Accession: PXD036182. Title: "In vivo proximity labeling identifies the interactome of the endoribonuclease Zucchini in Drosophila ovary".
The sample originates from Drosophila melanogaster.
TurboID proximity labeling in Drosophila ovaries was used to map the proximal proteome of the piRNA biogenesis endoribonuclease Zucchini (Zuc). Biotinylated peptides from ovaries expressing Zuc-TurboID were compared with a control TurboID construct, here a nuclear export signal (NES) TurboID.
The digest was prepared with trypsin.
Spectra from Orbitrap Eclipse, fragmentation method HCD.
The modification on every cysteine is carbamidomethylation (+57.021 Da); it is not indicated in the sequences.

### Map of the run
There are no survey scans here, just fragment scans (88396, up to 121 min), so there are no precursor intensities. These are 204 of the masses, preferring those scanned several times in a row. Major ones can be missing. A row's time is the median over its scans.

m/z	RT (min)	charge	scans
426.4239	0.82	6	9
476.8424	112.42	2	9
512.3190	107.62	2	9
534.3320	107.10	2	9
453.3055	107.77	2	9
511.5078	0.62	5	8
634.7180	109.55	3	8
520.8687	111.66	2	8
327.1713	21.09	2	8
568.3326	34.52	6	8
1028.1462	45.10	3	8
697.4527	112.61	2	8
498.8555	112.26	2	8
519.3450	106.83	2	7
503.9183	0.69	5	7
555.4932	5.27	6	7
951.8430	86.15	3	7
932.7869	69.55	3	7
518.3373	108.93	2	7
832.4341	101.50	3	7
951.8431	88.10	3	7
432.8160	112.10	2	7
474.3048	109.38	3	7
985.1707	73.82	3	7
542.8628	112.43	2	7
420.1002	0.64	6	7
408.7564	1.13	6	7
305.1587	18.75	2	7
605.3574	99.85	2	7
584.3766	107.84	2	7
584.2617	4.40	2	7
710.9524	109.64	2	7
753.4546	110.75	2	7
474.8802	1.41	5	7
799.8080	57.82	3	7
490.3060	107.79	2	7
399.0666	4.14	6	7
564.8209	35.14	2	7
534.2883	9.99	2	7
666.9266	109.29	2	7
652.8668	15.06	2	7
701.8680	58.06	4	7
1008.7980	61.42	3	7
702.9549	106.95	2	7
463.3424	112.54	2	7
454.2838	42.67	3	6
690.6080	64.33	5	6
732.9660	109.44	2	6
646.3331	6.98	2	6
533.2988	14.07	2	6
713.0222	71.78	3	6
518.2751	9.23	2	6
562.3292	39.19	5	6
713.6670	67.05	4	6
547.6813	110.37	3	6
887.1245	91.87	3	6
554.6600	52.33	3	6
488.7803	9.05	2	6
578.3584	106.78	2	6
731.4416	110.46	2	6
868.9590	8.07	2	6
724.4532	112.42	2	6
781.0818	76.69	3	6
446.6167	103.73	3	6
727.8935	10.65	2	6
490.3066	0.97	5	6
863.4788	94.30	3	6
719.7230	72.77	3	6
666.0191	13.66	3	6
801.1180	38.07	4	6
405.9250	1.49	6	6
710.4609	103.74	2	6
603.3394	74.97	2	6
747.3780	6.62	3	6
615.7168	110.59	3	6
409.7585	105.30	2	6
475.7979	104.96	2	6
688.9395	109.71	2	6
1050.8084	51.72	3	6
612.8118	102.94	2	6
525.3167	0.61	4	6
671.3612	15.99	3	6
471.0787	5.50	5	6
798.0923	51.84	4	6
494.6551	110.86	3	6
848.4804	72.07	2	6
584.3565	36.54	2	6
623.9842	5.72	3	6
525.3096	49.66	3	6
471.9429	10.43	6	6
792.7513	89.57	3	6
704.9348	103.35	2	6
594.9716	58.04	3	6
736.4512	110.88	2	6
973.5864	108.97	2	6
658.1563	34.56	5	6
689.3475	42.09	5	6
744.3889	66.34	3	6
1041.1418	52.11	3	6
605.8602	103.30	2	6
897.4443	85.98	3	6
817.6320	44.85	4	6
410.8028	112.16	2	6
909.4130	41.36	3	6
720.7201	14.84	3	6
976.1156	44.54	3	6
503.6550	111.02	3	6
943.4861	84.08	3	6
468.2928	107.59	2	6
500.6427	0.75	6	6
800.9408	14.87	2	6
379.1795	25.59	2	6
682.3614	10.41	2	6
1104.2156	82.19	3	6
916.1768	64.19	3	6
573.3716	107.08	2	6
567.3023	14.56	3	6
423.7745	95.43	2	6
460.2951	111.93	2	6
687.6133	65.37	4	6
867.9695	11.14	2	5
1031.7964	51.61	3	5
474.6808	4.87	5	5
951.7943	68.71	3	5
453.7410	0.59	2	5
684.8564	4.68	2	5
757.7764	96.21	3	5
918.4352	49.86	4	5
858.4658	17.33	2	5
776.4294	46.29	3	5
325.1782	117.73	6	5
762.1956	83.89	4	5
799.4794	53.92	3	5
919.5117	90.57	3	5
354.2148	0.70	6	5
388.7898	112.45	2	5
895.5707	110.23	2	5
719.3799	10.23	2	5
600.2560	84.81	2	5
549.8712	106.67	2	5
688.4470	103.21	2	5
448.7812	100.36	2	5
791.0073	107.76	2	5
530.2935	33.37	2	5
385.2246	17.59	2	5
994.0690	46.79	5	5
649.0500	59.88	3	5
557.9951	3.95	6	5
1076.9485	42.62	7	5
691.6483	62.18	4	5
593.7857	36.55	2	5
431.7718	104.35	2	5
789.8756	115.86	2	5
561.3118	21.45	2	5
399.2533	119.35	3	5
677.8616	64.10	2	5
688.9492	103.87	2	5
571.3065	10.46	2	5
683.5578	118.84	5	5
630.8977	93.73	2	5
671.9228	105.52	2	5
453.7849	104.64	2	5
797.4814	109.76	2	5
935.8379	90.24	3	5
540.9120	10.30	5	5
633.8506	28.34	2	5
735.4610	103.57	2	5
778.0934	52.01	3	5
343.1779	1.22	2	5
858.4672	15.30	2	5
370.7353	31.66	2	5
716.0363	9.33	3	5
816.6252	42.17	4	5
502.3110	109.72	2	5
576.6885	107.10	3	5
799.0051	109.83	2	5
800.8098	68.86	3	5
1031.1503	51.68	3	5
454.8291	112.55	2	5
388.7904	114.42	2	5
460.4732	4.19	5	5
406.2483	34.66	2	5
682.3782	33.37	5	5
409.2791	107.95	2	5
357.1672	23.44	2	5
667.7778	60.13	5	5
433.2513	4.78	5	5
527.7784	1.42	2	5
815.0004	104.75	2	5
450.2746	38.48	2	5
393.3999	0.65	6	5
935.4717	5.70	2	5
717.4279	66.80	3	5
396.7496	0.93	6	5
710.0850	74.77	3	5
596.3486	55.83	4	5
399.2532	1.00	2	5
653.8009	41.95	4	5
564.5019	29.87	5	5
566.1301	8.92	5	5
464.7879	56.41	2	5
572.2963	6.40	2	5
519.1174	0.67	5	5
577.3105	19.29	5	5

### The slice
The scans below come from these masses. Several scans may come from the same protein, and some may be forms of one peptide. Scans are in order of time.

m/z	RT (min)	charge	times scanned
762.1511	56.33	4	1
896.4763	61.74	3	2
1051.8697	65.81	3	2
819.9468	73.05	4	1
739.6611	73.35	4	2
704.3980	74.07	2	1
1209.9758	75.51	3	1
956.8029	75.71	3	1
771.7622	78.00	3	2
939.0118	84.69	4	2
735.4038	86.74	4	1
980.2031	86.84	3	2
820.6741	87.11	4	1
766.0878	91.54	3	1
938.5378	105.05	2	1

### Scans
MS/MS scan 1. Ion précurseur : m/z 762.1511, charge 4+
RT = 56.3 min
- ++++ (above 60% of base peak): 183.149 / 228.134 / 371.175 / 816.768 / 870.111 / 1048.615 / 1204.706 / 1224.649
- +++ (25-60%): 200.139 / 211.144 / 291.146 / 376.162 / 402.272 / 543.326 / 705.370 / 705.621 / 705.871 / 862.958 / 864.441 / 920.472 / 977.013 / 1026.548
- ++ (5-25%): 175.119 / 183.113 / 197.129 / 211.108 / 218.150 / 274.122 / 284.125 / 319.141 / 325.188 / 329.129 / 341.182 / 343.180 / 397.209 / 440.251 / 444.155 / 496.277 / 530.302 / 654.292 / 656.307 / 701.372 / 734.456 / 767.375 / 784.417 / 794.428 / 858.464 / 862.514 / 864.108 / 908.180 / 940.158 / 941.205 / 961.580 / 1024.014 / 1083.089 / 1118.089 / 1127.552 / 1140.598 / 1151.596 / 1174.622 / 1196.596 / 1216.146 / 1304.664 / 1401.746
Top hit: INPICPADLVIDHSVQVDFARAPDALAK, 99%
From: Cytoplasmic aconitate hydratase (C7LA95)
Annotation: 183.149 [internal PI-CO]; 200.139 [a2]; 211.108 [b2-NH3]; 211.144 [internal PI]; 218.150 [y2]; 228.134 [b2]; 274.122 [internal IC]; 284.125 [internal PAD]; 325.188 [b3]; 329.129 [internal CPA]; 371.175 [internal PIC]; 397.209 [internal PADL]; 402.272 [y4]; 444.155 [internal CPAD]; 496.277 [internal PADLV]; 530.302 [y10²⁺]; 654.292 [internal PICPAD]; 701.372 [y13²⁺]; 705.370 [y26⁴⁺]; 705.621 [y26⁴⁺+i]; 705.871 [y26⁴⁺+2i]; 784.417 [y22³⁺]; 794.428 [y15²⁺]; 816.768 [y23³⁺]; 862.958 [y16²⁺]; 870.111 [y24³⁺]; 920.472 [y17²⁺]; 940.158 [y26³⁺]; 977.013 [y18²⁺]; 1026.548 [y19²⁺]; 1083.089 [y20²⁺]; 1140.598 [y21²⁺]; 1174.622 [y11]; 1216.146 [y23-NH3²⁺]; 1224.649 [y23²⁺]; 1304.664 [y24²⁺]; 1401.746 [y13]

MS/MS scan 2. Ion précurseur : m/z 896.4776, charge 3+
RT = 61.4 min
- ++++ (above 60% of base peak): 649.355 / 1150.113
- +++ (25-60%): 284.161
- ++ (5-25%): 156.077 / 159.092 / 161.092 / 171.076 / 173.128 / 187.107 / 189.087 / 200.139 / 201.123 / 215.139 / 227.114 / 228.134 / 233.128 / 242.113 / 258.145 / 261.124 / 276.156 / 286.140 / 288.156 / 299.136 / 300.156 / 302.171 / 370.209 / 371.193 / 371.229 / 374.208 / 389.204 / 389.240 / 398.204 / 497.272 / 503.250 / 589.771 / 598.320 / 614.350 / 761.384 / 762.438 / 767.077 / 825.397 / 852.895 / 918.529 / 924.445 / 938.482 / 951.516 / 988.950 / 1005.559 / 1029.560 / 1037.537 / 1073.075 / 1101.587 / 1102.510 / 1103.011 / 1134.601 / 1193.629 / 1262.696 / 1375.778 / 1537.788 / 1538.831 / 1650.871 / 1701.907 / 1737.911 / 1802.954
Top hit: TSLSPGSGVVTYYLKESGVIPYLEK, 99%
From: Cytoplasmic aconitate hydratase (C7LA95)
Annotation: 161.092 [a2]; 171.076 [b2-H2O]; 173.128 [internal SL-CO]; 189.087 [b2]; 201.123 [internal SL]; 233.128 [internal PY-CO]; 242.113 [internal SPG]; 258.145 [y2-H2O]; 261.124 [internal PY]; 276.156 [y2]; 284.161 [b3-H2O]; 288.156 [internal SLS]; 299.136 [internal PGSG]; 302.171 [b3]; 371.193 [b4-H2O]; 371.229 [y3-H2O]; 374.208 [internal IPY]; 389.204 [b4]; 389.240 [y3]; 398.204 [internal PGSGV]; 497.272 [internal PGSGVV]; 503.250 [internal PYLE]; 649.355 [y5]; 762.438 [y6]; 918.529 [y8]; 951.516 [y16²⁺]; 1005.559 [y9]; 1029.560 [y18²⁺]; 1073.075 [y19²⁺]; 1101.587 [y20²⁺]; 1134.601 [y10]; 1193.629 [y22²⁺]; 1262.696 [y11]; 1375.778 [y12]; 1538.831 [y13]; 1701.907 [y14]; 1802.954 [y15]

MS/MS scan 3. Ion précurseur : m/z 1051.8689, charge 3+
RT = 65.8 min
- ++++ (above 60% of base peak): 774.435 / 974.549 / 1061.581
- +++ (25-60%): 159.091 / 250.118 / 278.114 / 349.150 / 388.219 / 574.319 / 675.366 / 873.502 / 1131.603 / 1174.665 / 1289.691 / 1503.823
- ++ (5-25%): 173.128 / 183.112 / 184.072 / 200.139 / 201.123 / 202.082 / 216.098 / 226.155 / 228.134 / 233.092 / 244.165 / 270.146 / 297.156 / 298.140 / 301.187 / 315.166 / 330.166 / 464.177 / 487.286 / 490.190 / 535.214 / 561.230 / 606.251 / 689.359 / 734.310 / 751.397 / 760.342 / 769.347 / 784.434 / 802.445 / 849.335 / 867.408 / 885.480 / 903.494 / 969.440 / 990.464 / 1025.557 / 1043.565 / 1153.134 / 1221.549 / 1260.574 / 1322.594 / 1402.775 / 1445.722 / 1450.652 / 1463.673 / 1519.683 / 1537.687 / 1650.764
Top hit: NYADAAQDPKFTQSITLDLSTVVTSVSGPK, 99%
From: Cytoplasmic aconitate hydratase (C7LA95)
Annotation: 173.128 [internal SI-CO]; 183.112 [internal SI-H2O]; 201.123 [internal SI]; 216.098 [internal QS]; 226.155 [y2-H2O]; 244.165 [y2]; 250.118 [a2]; 278.114 [b2]; 301.187 [y3]; 330.166 [internal TLD]; 349.150 [b3]; 388.219 [y4]; 464.177 [b4]; 487.286 [y5]; 535.214 [b5]; 574.319 [y6]; 606.251 [b6]; 675.366 [y7]; 689.359 [internal PKFTQS]; 734.310 [b7]; 760.342 [b14-H2O²⁺]; 769.347 [b14²⁺]; 774.435 [y8]; 849.335 [b8]; 867.408 [b16-H2O²⁺]; 873.502 [y9]; 974.549 [y10]; 990.464 [b18²⁺]; 1043.565 [y11-H2O]; 1061.581 [y11]; 1153.134 [y22²⁺]; 1174.665 [y12]; 1221.549 [b11]; 1289.691 [y13]; 1322.594 [b12]; 1402.775 [y14]; 1450.652 [b13]; 1503.823 [y15]; 1519.683 [b14-H2O]; 1537.687 [b14]; 1650.764 [b15]

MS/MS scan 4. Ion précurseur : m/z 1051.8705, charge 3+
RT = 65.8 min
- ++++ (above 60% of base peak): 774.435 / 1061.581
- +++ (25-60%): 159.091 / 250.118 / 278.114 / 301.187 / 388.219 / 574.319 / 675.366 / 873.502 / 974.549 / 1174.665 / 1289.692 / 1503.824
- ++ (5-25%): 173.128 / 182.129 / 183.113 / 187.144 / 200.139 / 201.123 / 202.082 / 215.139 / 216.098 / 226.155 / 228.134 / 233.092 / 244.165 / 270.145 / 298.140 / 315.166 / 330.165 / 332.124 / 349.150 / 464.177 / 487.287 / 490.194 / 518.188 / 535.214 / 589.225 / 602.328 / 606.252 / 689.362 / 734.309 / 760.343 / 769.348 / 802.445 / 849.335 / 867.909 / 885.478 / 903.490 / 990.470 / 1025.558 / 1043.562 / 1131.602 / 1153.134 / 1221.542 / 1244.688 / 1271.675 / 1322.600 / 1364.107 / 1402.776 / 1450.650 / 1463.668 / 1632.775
Same precursor as scan 3 and at about the same time. Shared peaks include scan 3's y9, y10, y11, y12, y13, y14, y15 and y22²⁺.
Top hit: NYADAAQDPKFTQSITLDLSTVVTSVSGPK, 99%
From: Cytoplasmic aconitate hydratase (C7LA95)
Annotation: 173.128 [internal SI-CO]; 183.113 [internal SI-H2O]; 187.144 [internal IT-CO]; 201.123 [internal SI]; 215.139 [internal IT]; 216.098 [internal QS]; 226.155 [y2-H2O]; 244.165 [y2]; 250.118 [a2]; 278.114 [b2]; 301.187 [y3]; 330.165 [internal TLD]; 332.124 [b3-NH3]; 349.150 [b3]; 388.219 [y4]; 464.177 [b4]; 487.287 [y5]; 518.188 [b5-NH3]; 535.214 [b5]; 574.319 [y6]; 589.225 [b6-NH3]; 602.328 [internal PKFTQ]; 606.252 [b6]; 675.366 [y7]; 689.362 [internal PKFTQS]; 734.309 [b7]; 760.343 [b14-H2O²⁺]; 769.348 [b14²⁺]; 774.435 [y8]; 849.335 [b8]; 873.502 [y9]; 974.549 [y10]; 990.470 [b18²⁺]; 1043.562 [y11-H2O]; 1061.581 [y11]; 1153.134 [y22²⁺]; 1174.665 [y12]; 1221.542 [b11]; 1271.675 [y13-H2O]; 1289.692 [y13]; 1322.600 [b12]; 1402.776 [y14]; 1450.650 [b13]; 1503.824 [y15]; 1632.775 [b15-H2O]

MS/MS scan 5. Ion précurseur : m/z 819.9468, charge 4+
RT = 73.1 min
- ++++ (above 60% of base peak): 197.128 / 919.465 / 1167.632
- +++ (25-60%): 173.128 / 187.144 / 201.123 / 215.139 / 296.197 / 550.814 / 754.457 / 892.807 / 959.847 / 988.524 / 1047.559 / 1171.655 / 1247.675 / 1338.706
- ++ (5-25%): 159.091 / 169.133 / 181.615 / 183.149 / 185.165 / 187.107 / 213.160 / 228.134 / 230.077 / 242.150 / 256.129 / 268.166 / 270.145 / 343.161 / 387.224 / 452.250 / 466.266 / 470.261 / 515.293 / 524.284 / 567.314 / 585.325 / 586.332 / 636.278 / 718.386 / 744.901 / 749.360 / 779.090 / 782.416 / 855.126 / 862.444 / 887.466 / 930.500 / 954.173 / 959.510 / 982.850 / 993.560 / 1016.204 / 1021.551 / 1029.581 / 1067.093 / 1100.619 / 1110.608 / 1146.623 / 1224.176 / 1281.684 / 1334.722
Top hit: ITVSSINDINSFNLERIITVKGLIENMSR, 99%
From: IGF-II mRNA-binding protein, isoform L (Imp, M9NF14)
Annotation: 173.128 [internal TV-CO]; 187.107 [internal VS]; 187.144 [a2]; 197.128 [b2-H2O]; 201.123 [internal TV]; 215.139 [b2]; 228.134 [internal IN]; 230.077 [internal ND]; 296.197 [b3-H2O]; 343.161 [internal IND]; 387.224 [internal VSSI]; 470.261 [b5-H2O]; 524.284 [y9²⁺]; 636.278 [y5]; 749.360 [y6]; 862.444 [y7]; 892.807 [y23³⁺]; 919.465 [y8]; 930.500 [y24³⁺]; 959.510 [y25³⁺]; 959.847 [y25³⁺+i]; 988.524 [y26³⁺]; 993.560 [y17²⁺]; 1021.551 [y27³⁺]; 1047.559 [y9]; 1067.093 [y18²⁺]; 1110.608 [y19²⁺]; 1146.623 [y10]; 1167.632 [y20²⁺]; 1224.176 [y21²⁺]; 1247.675 [y11]; 1281.684 [y22²⁺]; 1338.706 [y23²⁺]

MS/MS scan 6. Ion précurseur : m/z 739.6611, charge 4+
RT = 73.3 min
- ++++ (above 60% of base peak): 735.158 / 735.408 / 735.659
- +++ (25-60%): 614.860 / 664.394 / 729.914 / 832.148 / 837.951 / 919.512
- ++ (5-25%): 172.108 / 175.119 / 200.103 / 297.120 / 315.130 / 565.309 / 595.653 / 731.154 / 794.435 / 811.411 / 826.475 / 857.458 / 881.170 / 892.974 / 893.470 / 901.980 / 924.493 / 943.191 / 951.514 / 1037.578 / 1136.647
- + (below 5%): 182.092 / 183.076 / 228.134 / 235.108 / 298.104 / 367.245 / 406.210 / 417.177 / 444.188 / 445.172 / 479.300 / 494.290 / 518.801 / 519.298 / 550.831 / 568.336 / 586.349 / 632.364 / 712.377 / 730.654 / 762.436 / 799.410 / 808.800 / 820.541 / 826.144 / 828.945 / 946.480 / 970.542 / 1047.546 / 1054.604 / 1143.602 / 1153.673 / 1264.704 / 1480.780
Top hit: QADFPLRILVQSEMVGAIIGRQGSTIR, 99%
From: IGF-II mRNA-binding protein, isoform L (Imp, M9NF14)
Annotation: 172.108 [a2]; 175.119 [y1]; 182.092 [b2-H2O]; 183.076 [b2-NH3]; 200.103 [b2]; 228.134 [internal VQ]; 297.120 [b3-H2O]; 298.104 [b3-NH3]; 315.130 [b3]; 367.245 [internal PLR]; 406.210 [b7-NH3²⁺]; 417.177 [internal EMVG]; 444.188 [b4-H2O]; 445.172 [b4-NH3]; 494.290 [y9²⁺]; 518.801 [b9-H2O²⁺]; 519.298 [b9-H2O²⁺+i]; 550.831 [y10²⁺]; 568.336 [b10-H2O²⁺]; 586.349 [y11²⁺]; 614.860 [y12²⁺]; 632.364 [b11-H2O²⁺]; 664.394 [y13²⁺]; 729.914 [y14²⁺]; 735.158 [precursor-H2O⁴⁺]; 735.408 [precursor-NH3⁴⁺]; 735.659 [precursor-NH3⁴⁺+i]; 794.435 [y15²⁺]; 811.411 [b7-NH3]; 828.945 [y16-H2O²⁺]; 832.148 [y23³⁺]; 837.951 [y16²⁺]; 857.458 [y8-NH3]; 881.170 [y24³⁺]; 892.974 [b16²⁺]; 893.470 [y17-NH3²⁺]; 901.980 [y17²⁺]; 919.512 [y25³⁺]; 924.493 [b8-NH3]; 943.191 [y26³⁺]; 951.514 [y18²⁺]; 970.542 [y9-NH3]; 1037.578 [b9-NH3]; 1054.604 [b9]; 1136.647 [b10-NH3]; 1153.673 [b10]; 1264.704 [b11-NH3]; 1480.780 [b13-NH3]

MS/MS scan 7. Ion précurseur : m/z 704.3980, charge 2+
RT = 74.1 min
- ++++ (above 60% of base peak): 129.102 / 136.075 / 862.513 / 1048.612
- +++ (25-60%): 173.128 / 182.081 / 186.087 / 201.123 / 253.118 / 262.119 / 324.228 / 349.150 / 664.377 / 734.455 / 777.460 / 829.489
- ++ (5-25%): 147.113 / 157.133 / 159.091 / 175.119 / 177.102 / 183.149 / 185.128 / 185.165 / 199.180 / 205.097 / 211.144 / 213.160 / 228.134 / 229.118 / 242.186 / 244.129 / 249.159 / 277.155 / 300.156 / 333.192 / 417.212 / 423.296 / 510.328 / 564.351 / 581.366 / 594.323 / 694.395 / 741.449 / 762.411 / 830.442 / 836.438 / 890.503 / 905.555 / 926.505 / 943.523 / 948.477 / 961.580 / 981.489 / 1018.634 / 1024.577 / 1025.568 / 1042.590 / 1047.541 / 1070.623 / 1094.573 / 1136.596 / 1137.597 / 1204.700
Top hit: ANYLASPLLVIAY, 99%
From: Cytoplasmic aconitate hydratase (C7LA95)
Annotation: 136.075 [imm Y]; 182.081 [y1]; 186.087 [b2]; 253.118 [y2]; 324.228 [internal PLL]; 349.150 [b3]; 423.296 [internal PLLV]; 830.442 [b8]; 926.505 [b9-NH3]; 943.523 [b9]; 1024.577 [b10-H2O]; 1025.568 [b10-NH3]; 1042.590 [b10]; 1204.700 [y11-H2O]

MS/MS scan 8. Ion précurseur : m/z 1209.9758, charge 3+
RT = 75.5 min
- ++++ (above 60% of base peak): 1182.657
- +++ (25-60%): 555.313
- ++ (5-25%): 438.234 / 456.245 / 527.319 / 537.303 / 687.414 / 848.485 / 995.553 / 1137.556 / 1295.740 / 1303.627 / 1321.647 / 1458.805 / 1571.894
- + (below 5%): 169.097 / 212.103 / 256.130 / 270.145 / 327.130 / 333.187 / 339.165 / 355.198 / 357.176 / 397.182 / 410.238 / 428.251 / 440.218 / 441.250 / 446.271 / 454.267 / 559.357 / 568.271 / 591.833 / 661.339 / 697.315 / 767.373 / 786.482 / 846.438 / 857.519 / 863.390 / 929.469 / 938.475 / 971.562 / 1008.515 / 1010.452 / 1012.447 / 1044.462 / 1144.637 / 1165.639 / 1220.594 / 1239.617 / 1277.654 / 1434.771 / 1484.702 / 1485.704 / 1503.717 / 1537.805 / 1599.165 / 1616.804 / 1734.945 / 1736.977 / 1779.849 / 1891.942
Top hit: TPASVVPPVFPNDLQETTYLYIPNNAVGAIIGTR, 99%
From: IGF-II mRNA-binding protein, isoform L (Imp, M9NF14)
Annotation: 169.097 [internal PA]; 212.103 [internal PN]; 256.130 [internal PAS]; 270.145 [b3]; 327.130 [internal PND]; 333.187 [y3]; 339.165 [b4-H2O]; 355.198 [internal PASV]; 357.176 [b4]; 397.182 [internal PNNA]; 428.251 [a5]; 438.234 [b5-H2O]; 440.218 [internal YLY]; 441.250 [internal PPVF]; 446.271 [y4]; 454.267 [internal PASVV]; 456.245 [b5]; 527.319 [a6]; 537.303 [b6-H2O]; 555.313 [b6]; 559.357 [y5]; 568.271 [internal PNDLQ]; 591.833 [y12²⁺]; 687.414 [y7]; 697.315 [internal PNDLQE]; 786.482 [y8]; 848.485 [b9]; 857.519 [y9]; 971.562 [y10]; 995.553 [b10]; 1165.639 [y12-NH3]; 1182.657 [y12]; 1295.740 [y13]; 1434.771 [b14]; 1458.805 [y14]; 1571.894 [y15]; 1734.945 [y16]

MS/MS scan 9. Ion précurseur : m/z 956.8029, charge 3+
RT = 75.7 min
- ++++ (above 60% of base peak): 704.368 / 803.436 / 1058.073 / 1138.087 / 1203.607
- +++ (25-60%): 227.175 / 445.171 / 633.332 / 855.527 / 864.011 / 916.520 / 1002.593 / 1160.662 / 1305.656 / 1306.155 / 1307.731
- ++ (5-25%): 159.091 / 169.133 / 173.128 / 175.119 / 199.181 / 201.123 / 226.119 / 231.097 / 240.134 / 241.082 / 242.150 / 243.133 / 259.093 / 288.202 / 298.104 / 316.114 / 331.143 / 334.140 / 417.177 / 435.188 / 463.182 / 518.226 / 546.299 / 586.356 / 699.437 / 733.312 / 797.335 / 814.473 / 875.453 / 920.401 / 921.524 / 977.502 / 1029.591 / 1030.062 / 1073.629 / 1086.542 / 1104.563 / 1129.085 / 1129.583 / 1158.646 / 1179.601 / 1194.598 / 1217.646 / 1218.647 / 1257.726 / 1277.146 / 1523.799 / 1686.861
Top hit: EEGFMCGTDDVRLTVELLVASSQVGR, 99%
From: IGF-II mRNA-binding protein, isoform L (Imp, M9NF14)
Annotation: 173.128 [internal TV-CO]; 175.119 [y1]; 201.123 [internal TV]; 231.097 [a2]; 241.082 [b2-H2O]; 243.133 [internal EL]; 259.093 [b2]; 298.104 [b3-H2O]; 316.114 [b3]; 334.140 [internal EGF]; 435.188 [a4]; 445.171 [b4-H2O]; 463.182 [b4]; 546.299 [y5]; 633.332 [y6]; 704.368 [y7]; 797.335 [b14-H2O²⁺]; 803.436 [y8]; 814.473 [y15²⁺]; 864.011 [y16²⁺]; 916.520 [y9]; 920.401 [b16²⁺]; 921.524 [y17²⁺]; 1058.073 [y20²⁺]; 1129.085 [y21-H2O²⁺]; 1129.583 [y21-NH3²⁺]; 1138.087 [y21²⁺]; 1158.646 [y11]; 1194.598 [y22-H2O²⁺]; 1203.607 [y22²⁺]; 1257.726 [y12]; 1277.146 [y23²⁺]; 1305.656 [y24²⁺]; 1306.155 [y24²⁺+i]
Likely co-fragmented peptide: LLYDTFSAFGVILQTPK (2+, m/z 957.02): 227.175 [b2]; 586.356 [y5]; 699.437 [y6]; 855.527 [y8]; 1002.593 [y9]; 1073.629 [y10]; 1160.662 [y11]; 1307.731 [y12]; 1523.799 [y14]; 1686.861 [y15]

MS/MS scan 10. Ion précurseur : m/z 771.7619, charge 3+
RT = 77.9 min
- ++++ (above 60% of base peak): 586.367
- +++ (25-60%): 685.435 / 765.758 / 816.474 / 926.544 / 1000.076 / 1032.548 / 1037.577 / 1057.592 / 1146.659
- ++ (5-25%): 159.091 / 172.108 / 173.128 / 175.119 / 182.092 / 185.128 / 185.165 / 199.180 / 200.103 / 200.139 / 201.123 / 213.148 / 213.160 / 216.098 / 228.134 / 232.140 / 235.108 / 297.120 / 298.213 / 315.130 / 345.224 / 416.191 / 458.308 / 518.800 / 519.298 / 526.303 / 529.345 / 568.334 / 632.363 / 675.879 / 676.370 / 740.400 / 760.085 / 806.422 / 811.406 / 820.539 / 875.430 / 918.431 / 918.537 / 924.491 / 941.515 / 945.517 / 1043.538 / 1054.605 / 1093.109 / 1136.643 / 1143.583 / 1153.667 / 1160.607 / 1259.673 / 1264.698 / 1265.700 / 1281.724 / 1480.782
Against scan 6, this peptide measures about 642.35 Da lighter. The peaks in common include scan 6's b2, b3, b9, b10 and y1.
Top hit: QADFPLRILVQSEMVGAIIGR, 99%
From: IGF-II mRNA-binding protein, isoform L (Imp, M9NF14)
Annotation: 172.108 [a2]; 175.119 [y1]; 182.092 [b2-H2O]; 185.128 [internal AI]; 185.165 [internal LV-CO]; 200.103 [b2]; 200.139 [internal VQ-CO]; 213.160 [internal LV]; 216.098 [internal QS]; 228.134 [internal VQ]; 232.140 [y2]; 297.120 [b3-H2O]; 298.213 [internal AII]; 315.130 [b3]; 345.224 [y3]; 458.308 [y4]; 518.800 [b9-H2O²⁺]; 529.345 [y5]; 568.334 [b10-H2O²⁺]; 586.367 [y6]; 632.363 [b11-H2O²⁺]; 675.879 [b12-H2O²⁺]; 676.370 [b12-NH3²⁺]; 685.435 [y7]; 740.400 [b13-H2O²⁺]; 765.758 [precursor-H2O³⁺]; 811.406 [b7-NH3]; 816.474 [y8]; 924.491 [b8-NH3]; 926.544 [y17²⁺]; 941.515 [b8]; 945.517 [y9]; 1000.076 [y18²⁺]; 1032.548 [y10]; 1037.577 [b9-NH3]; 1054.605 [b9]; 1057.592 [y19²⁺]; 1093.109 [y20²⁺]; 1136.643 [b10-NH3]; 1143.583 [y11-NH3]; 1153.667 [b10]; 1160.607 [y11]; 1259.673 [y12]; 1264.698 [b11-NH3]; 1265.700 [b11-NH3+i]; 1281.724 [b11]; 1480.782 [b13-NH3]

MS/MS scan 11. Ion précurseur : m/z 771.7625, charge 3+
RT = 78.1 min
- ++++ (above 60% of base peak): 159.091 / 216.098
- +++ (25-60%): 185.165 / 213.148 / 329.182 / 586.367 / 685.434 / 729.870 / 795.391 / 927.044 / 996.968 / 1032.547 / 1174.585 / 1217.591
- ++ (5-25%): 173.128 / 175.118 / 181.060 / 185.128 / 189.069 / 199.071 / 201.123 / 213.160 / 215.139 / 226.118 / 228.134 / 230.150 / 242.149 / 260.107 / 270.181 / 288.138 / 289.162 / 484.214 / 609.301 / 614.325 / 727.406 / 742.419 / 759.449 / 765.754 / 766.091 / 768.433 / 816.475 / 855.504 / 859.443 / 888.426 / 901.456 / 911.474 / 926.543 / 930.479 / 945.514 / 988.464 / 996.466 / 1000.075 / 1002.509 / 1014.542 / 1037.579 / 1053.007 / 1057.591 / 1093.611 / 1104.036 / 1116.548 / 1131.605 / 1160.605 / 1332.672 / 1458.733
The same precursor as scan 10 and at about the same time. Recurring here: scan 10's y7, y8, y9, y10, y11, y17²⁺, y18²⁺ and y19²⁺.
Top hit: QADFPLRILVQSEMVGAIIGR, 99%
From: IGF-II mRNA-binding protein, isoform L (Imp, M9NF14)
Annotation: 175.118 [y1]; 228.134 [internal VGA]; 242.149 [internal GAI]; 288.138 [internal MVG]; 586.367 [y6]; 685.434 [y7]; 765.754 [precursor-H2O³⁺]; 766.091 [precursor-NH3³⁺]; 816.475 [y8]; 926.543 [y17²⁺]; 927.044 [y17²⁺+i]; 945.514 [y9]; 1000.075 [y18²⁺]; 1014.542 [y10-H2O]; 1032.547 [y10]; 1037.579 [b9-NH3]; 1057.591 [y19²⁺]; 1160.605 [y11]

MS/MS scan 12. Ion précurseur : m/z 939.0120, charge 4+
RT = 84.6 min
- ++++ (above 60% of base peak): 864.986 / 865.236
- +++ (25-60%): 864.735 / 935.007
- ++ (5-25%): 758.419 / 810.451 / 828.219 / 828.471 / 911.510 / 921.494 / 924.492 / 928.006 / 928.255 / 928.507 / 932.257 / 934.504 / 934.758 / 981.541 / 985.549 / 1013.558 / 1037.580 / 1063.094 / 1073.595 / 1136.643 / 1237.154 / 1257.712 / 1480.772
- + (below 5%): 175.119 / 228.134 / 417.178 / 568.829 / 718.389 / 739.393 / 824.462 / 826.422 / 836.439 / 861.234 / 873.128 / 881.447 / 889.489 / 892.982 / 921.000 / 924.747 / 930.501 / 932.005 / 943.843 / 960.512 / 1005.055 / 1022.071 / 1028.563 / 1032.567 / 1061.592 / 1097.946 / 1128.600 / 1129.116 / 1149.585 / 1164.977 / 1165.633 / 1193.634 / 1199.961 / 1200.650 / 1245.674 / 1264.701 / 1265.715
Top hit: [Gln->pyro-Glu]-QADFPLRILVQSEMVGAIIGRQGSTIRTITQQSR, 90%
From: IGF-II mRNA-binding protein, isoform L (Imp, M9NF14)
Annotation: 175.119 [y1]; 228.134 [internal VGA]; 417.178 [internal EMVG]; 568.829 [b10²⁺]; 758.419 [y21³⁺]; 836.439 [y15-NH3²⁺]; 864.735 [y31⁴⁺]; 864.986 [y31⁴⁺+i]; 865.236 [y31⁴⁺+2i]; 873.128 [y24³⁺]; 892.982 [y16-NH3²⁺]; 924.492 [b8]; 934.504 [precursor-H2O⁴⁺]; 934.758 [precursor-NH3⁴⁺]; 935.007 [precursor-NH3⁴⁺+i]; 943.843 [y26³⁺]; 981.541 [y27³⁺]; 1013.558 [y19-NH3²⁺]; 1022.071 [y19²⁺]; 1037.580 [b9]; 1063.094 [y20-NH3²⁺]; 1128.600 [y21-NH3²⁺]; 1136.643 [b10]; 1193.634 [b33³⁺]; 1264.701 [b11]; 1265.715 [b11+i]; 1480.772 [b13]

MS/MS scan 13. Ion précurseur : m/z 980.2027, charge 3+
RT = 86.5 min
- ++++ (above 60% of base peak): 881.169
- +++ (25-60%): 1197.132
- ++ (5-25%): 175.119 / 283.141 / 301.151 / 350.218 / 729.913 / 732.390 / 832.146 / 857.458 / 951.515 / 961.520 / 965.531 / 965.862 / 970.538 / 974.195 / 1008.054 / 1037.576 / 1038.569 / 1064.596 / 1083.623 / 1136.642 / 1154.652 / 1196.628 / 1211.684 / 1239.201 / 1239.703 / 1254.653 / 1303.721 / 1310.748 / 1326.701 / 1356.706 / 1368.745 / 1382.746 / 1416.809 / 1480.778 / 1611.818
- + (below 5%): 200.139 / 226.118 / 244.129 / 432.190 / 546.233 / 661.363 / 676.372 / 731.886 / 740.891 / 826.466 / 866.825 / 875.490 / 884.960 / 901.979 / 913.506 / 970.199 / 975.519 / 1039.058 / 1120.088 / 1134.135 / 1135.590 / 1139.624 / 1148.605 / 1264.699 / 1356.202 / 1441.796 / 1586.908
Relative to scan 6, the neutral mass is about 17.03 Da lighter. The peaks in common include scan 6's y1, y14²⁺, y17²⁺, y18²⁺ and y24³⁺. Moved by the same mass: scan 6's b9 to 1037.576, b10 to 1136.642.
Top hit: [Gln->pyro-Glu]-QADFPLRILVQSEMVGAIIGRQGSTIR, 90%
From: IGF-II mRNA-binding protein, isoform L (Imp, M9NF14)
Annotation: 175.119 [y1]; 661.363 [y6]; 676.372 [b12²⁺]; 729.913 [y14²⁺]; 731.886 [b13-H2O²⁺]; 732.390 [b13-H2O²⁺+i]; 740.891 [b13²⁺]; 857.458 [y8-NH3]; 881.169 [y24³⁺]; 901.979 [y17²⁺]; 951.515 [y18²⁺]; 970.538 [y9-NH3]; 974.195 [precursor-H2O³⁺]; 1008.054 [y19²⁺]; 1037.576 [b9]; 1064.596 [y20²⁺]; 1083.623 [y10-NH3]; 1134.135 [y21-NH3²⁺]; 1136.642 [b10]; 1139.624 [b21²⁺]; 1154.652 [y11-NH3]; 1211.684 [y12-NH3]; 1239.201 [y23-NH3²⁺]; 1239.703 [y23-NH3²⁺+i]; 1264.699 [b11]; 1310.748 [y13-NH3]; 1382.746 [b26²⁺]; 1441.796 [y14-NH3]; 1480.778 [b13]; 1611.818 [b14]

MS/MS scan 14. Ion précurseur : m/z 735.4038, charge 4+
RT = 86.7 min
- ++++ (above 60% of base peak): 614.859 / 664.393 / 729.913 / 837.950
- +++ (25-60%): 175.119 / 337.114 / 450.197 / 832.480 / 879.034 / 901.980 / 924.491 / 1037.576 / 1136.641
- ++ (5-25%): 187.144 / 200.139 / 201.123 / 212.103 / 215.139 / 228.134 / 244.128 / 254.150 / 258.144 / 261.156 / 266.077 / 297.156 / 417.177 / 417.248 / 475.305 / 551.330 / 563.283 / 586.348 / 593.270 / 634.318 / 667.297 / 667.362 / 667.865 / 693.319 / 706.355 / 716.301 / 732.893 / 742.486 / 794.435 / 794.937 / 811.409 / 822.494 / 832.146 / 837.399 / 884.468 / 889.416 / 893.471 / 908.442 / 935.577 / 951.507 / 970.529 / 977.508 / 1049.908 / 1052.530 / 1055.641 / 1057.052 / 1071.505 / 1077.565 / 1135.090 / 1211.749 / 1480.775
The same neutral mass as scan 13, at another charge and at about the same time. Shared peaks include scan 13's b9, b10, b13, y1, y14²⁺, y17²⁺ and y18²⁺.
Top hit: [Gln->pyro-Glu]-QADFPLRILVQSEMVGAIIGRQGSTIR, 90%
From: IGF-II mRNA-binding protein, isoform L (Imp, M9NF14)
Annotation: 175.119 [y1]; 187.144 [internal TI-CO]; 200.139 [internal VQ-CO]; 215.139 [internal TI]; 228.134 [internal VQ]; 417.177 [internal EMVG]; 586.348 [y11²⁺]; 614.859 [y12²⁺]; 664.393 [y13²⁺]; 667.362 [b12-H2O²⁺]; 667.865 [b12-H2O²⁺+i]; 729.913 [y14²⁺]; 794.435 [y15²⁺]; 794.937 [y15²⁺+i]; 811.409 [b7]; 832.146 [y23³⁺]; 832.480 [y23³⁺+i]; 837.950 [y16²⁺]; 893.471 [y17-NH3²⁺]; 901.980 [y17²⁺]; 924.491 [b8]; 951.507 [y18²⁺]; 1037.576 [b9]; 1136.641 [b10]; 1480.775 [b13]

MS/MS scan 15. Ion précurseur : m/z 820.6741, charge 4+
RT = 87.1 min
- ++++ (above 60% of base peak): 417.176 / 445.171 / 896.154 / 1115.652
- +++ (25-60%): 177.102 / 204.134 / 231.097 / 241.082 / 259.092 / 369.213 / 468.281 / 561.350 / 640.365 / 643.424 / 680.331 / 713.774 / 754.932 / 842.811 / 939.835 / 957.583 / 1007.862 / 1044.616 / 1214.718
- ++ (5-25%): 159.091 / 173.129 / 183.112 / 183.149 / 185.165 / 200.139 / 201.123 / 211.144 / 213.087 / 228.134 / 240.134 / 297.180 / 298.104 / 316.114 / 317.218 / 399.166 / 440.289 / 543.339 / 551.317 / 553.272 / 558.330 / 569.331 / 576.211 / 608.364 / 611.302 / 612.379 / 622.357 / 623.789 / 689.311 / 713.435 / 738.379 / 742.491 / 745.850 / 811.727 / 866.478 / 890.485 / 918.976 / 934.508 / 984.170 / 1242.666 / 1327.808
Against scan 9, this peptide measures about 411.28 Da heavier. The peaks in common include that scan's b2 and b3. Shifted by that mass: scan 9's y5 to 957.583 (y9 here), y6 to 1044.616 (y10 here), y7 to 1115.652 (y11 here), y8 to 1214.718 (y12 here), y9 to 1327.808 (y13 here).
Top hit: EEGFMCGTDDVRLTVELLVASSQVGRIIGK, 99%
From: IGF-II mRNA-binding protein, isoform L (Imp, M9NF14)
Annotation: 173.129 [internal TV-CO]; 183.112 [internal TV-H2O]; 200.139 [internal QV-CO]; 201.123 [internal TV]; 204.134 [y2]; 228.134 [internal QV]; 231.097 [a2]; 241.082 [b2-H2O]; 259.092 [b2]; 298.104 [b3-H2O]; 316.114 [b3]; 317.218 [y3]; 445.171 [b4-H2O]; 558.330 [y11²⁺]; 576.211 [b5-H2O]; 643.424 [y6]; 713.435 [y20³⁺]; 713.774 [y20³⁺+i]; 742.491 [y7]; 842.811 [y24³⁺]; 896.154 [y25³⁺]; 939.835 [y26³⁺]; 957.583 [y9]; 1007.862 [y28³⁺]; 1044.616 [y10]; 1115.652 [y11]; 1214.718 [y12]; 1327.808 [y13]

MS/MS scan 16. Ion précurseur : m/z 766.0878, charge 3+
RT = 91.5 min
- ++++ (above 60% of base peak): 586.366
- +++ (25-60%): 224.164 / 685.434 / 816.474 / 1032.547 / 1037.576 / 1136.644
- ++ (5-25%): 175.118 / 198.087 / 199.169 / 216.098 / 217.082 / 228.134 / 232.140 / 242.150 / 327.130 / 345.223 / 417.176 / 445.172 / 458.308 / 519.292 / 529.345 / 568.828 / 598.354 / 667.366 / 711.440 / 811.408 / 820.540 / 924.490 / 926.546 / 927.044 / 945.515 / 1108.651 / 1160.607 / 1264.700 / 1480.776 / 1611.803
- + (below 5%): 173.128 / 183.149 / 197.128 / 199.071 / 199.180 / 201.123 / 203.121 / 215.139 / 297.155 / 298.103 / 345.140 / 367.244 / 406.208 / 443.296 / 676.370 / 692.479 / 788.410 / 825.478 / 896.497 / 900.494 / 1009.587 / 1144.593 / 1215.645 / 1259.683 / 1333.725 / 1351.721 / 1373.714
Compared with scan 10, this peptide measures about 17.02 Da lighter. The peaks in common include scan 10's y6, y7, y8, y9, y10, y11, y12 and y17²⁺. Moved by the same mass: scan 10's b3 to 298.103, b8 to 924.490, b9 to 1037.576, b10 to 1136.644, b11 to 1264.700.
Top hit: [Gln->pyro-Glu]-QADFPLRILVQSEMVGAIIGR, 99%
From: IGF-II mRNA-binding protein, isoform L (Imp, M9NF14)
Annotation: 175.118 [y1]; 198.087 [internal QS-H2O]; 199.071 [internal SE-H2O]; 216.098 [internal QS]; 217.082 [internal SE]; 228.134 [internal VQ]; 232.140 [y2]; 242.150 [internal GAI]; 298.103 [b3]; 327.130 [internal QSE-H2O]; 345.140 [internal QSE]; 345.223 [y3]; 367.244 [internal PLR]; 406.208 [b7²⁺]; 417.176 [a4]; 445.172 [b4]; 458.308 [y4]; 519.292 [b9²⁺]; 529.345 [y5]; 568.828 [b10²⁺]; 586.366 [y6]; 667.366 [b12-H2O²⁺]; 676.370 [b12²⁺]; 685.434 [y7]; 692.479 [internal PLRILV]; 811.408 [b7]; 816.474 [y8]; 896.497 [a8]; 924.490 [b8]; 926.546 [y17²⁺]; 945.515 [y9]; 1009.587 [a9]; 1032.547 [y10]; 1037.576 [b9]; 1108.651 [a10]; 1136.644 [b10]; 1160.607 [y11]; 1259.683 [y12]; 1264.700 [b11]; 1333.725 [b12-H2O]; 1480.776 [b13]; 1611.803 [b14]

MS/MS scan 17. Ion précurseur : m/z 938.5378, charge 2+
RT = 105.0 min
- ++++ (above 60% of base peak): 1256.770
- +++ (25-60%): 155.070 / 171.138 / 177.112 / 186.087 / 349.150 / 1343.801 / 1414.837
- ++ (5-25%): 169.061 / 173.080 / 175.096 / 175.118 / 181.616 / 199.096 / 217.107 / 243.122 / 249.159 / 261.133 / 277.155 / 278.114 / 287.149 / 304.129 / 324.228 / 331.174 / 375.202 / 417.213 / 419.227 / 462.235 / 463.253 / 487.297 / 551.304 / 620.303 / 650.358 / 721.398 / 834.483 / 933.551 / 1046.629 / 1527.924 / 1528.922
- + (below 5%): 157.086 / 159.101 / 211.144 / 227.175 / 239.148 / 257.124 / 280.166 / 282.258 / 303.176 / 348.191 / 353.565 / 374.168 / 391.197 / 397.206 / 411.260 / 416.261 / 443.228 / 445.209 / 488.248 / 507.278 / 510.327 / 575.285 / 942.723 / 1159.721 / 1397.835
Against scan 7, the neutral mass is about 468.28 Da heavier. Shared peaks include that scan's b2 and b3. Shifted by that mass: that scan's y1 to 650.358 (y6 here), y2 to 721.398 (y7 here).
Top hit: ANYLASPLLVIAYAIAGR, 99%
From: Cytoplasmic aconitate hydratase (C7LA95)
Annotation: 169.061 [b2-NH3]; 175.118 [y1]; 186.087 [b2]; 211.144 [internal PL]; 227.175 [internal LL]; 249.159 [internal YL-CO]; 277.155 [internal YL]; 278.114 [internal NY]; 303.176 [y3]; 324.228 [internal PLL]; 348.191 [internal YLA]; 349.150 [b3]; 391.197 [internal NYL]; 411.260 [internal SPLL]; 416.261 [y4]; 419.227 [internal IAYA]; 445.209 [b4-NH3]; 462.235 [b4]; 487.297 [y5]; 620.303 [b6]; 650.358 [y6]; 721.398 [y7]; 834.483 [y8]; 933.551 [y9]; 1046.629 [y10]; 1159.721 [y11]; 1256.770 [y12]; 1343.801 [y13]; 1414.837 [y14]; 1527.924 [y15]

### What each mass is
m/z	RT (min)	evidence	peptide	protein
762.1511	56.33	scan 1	INPICPADLVIDHSVQVDFARAPDALAK	Cytoplasmic aconitate hydratase (C7LA95)
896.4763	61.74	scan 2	TSLSPGSGVVTYYLKESGVIPYLEK	Cytoplasmic aconitate hydratase (C7LA95)
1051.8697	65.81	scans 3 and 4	NYADAAQDPKFTQSITLDLSTVVTSVSGPK	Cytoplasmic aconitate hydratase (C7LA95)
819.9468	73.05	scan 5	ITVSSINDINSFNLERIITVKGLIENMSR	Imp
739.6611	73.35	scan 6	QADFPLRILVQSEMVGAIIGRQGSTIR	Imp
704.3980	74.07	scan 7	ANYLASPLLVIAY	Cytoplasmic aconitate hydratase (C7LA95)
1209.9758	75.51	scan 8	TPASVVPPVFPNDLQETTYLYIPNNAVGAIIGTR	Imp
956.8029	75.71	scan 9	EEGFMCGTDDVRLTVELLVASSQVGR	Imp
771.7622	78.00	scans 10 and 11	QADFPLRILVQSEMVGAIIGR	Imp
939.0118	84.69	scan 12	[Gln->pyro-Glu]-QADFPLRILVQSEMVGAIIGRQGSTIRTITQQSR	Imp
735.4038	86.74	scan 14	[Gln->pyro-Glu]-QADFPLRILVQSEMVGAIIGRQGSTIR	Imp
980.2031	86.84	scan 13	[Gln->pyro-Glu]-QADFPLRILVQSEMVGAIIGRQGSTIR	Imp
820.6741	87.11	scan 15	EEGFMCGTDDVRLTVELLVASSQVGRIIGK	Imp
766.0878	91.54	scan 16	[Gln->pyro-Glu]-QADFPLRILVQSEMVGAIIGR	Imp
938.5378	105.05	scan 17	ANYLASPLLVIAYAIAGR	Cytoplasmic aconitate hydratase (C7LA95)

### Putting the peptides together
- Scans 1, 2, 3, 4, 7 and 17: 5 peptides of Cytoplasmic aconitate hydratase (C7LA95). These scans cover residues 151-178, 387-416, 512-536 and 591-608 of its 932 residues.
- Scans 5, 6, 8, 9, 10, 11, 12, 13, 14, 15 and 16: 7 peptides of IGF-II mRNA-binding protein, isoform L (Imp, M9NF14). These scans cover residues 140-173, 263-291, 353-386 and 442-471 of its 638 residues.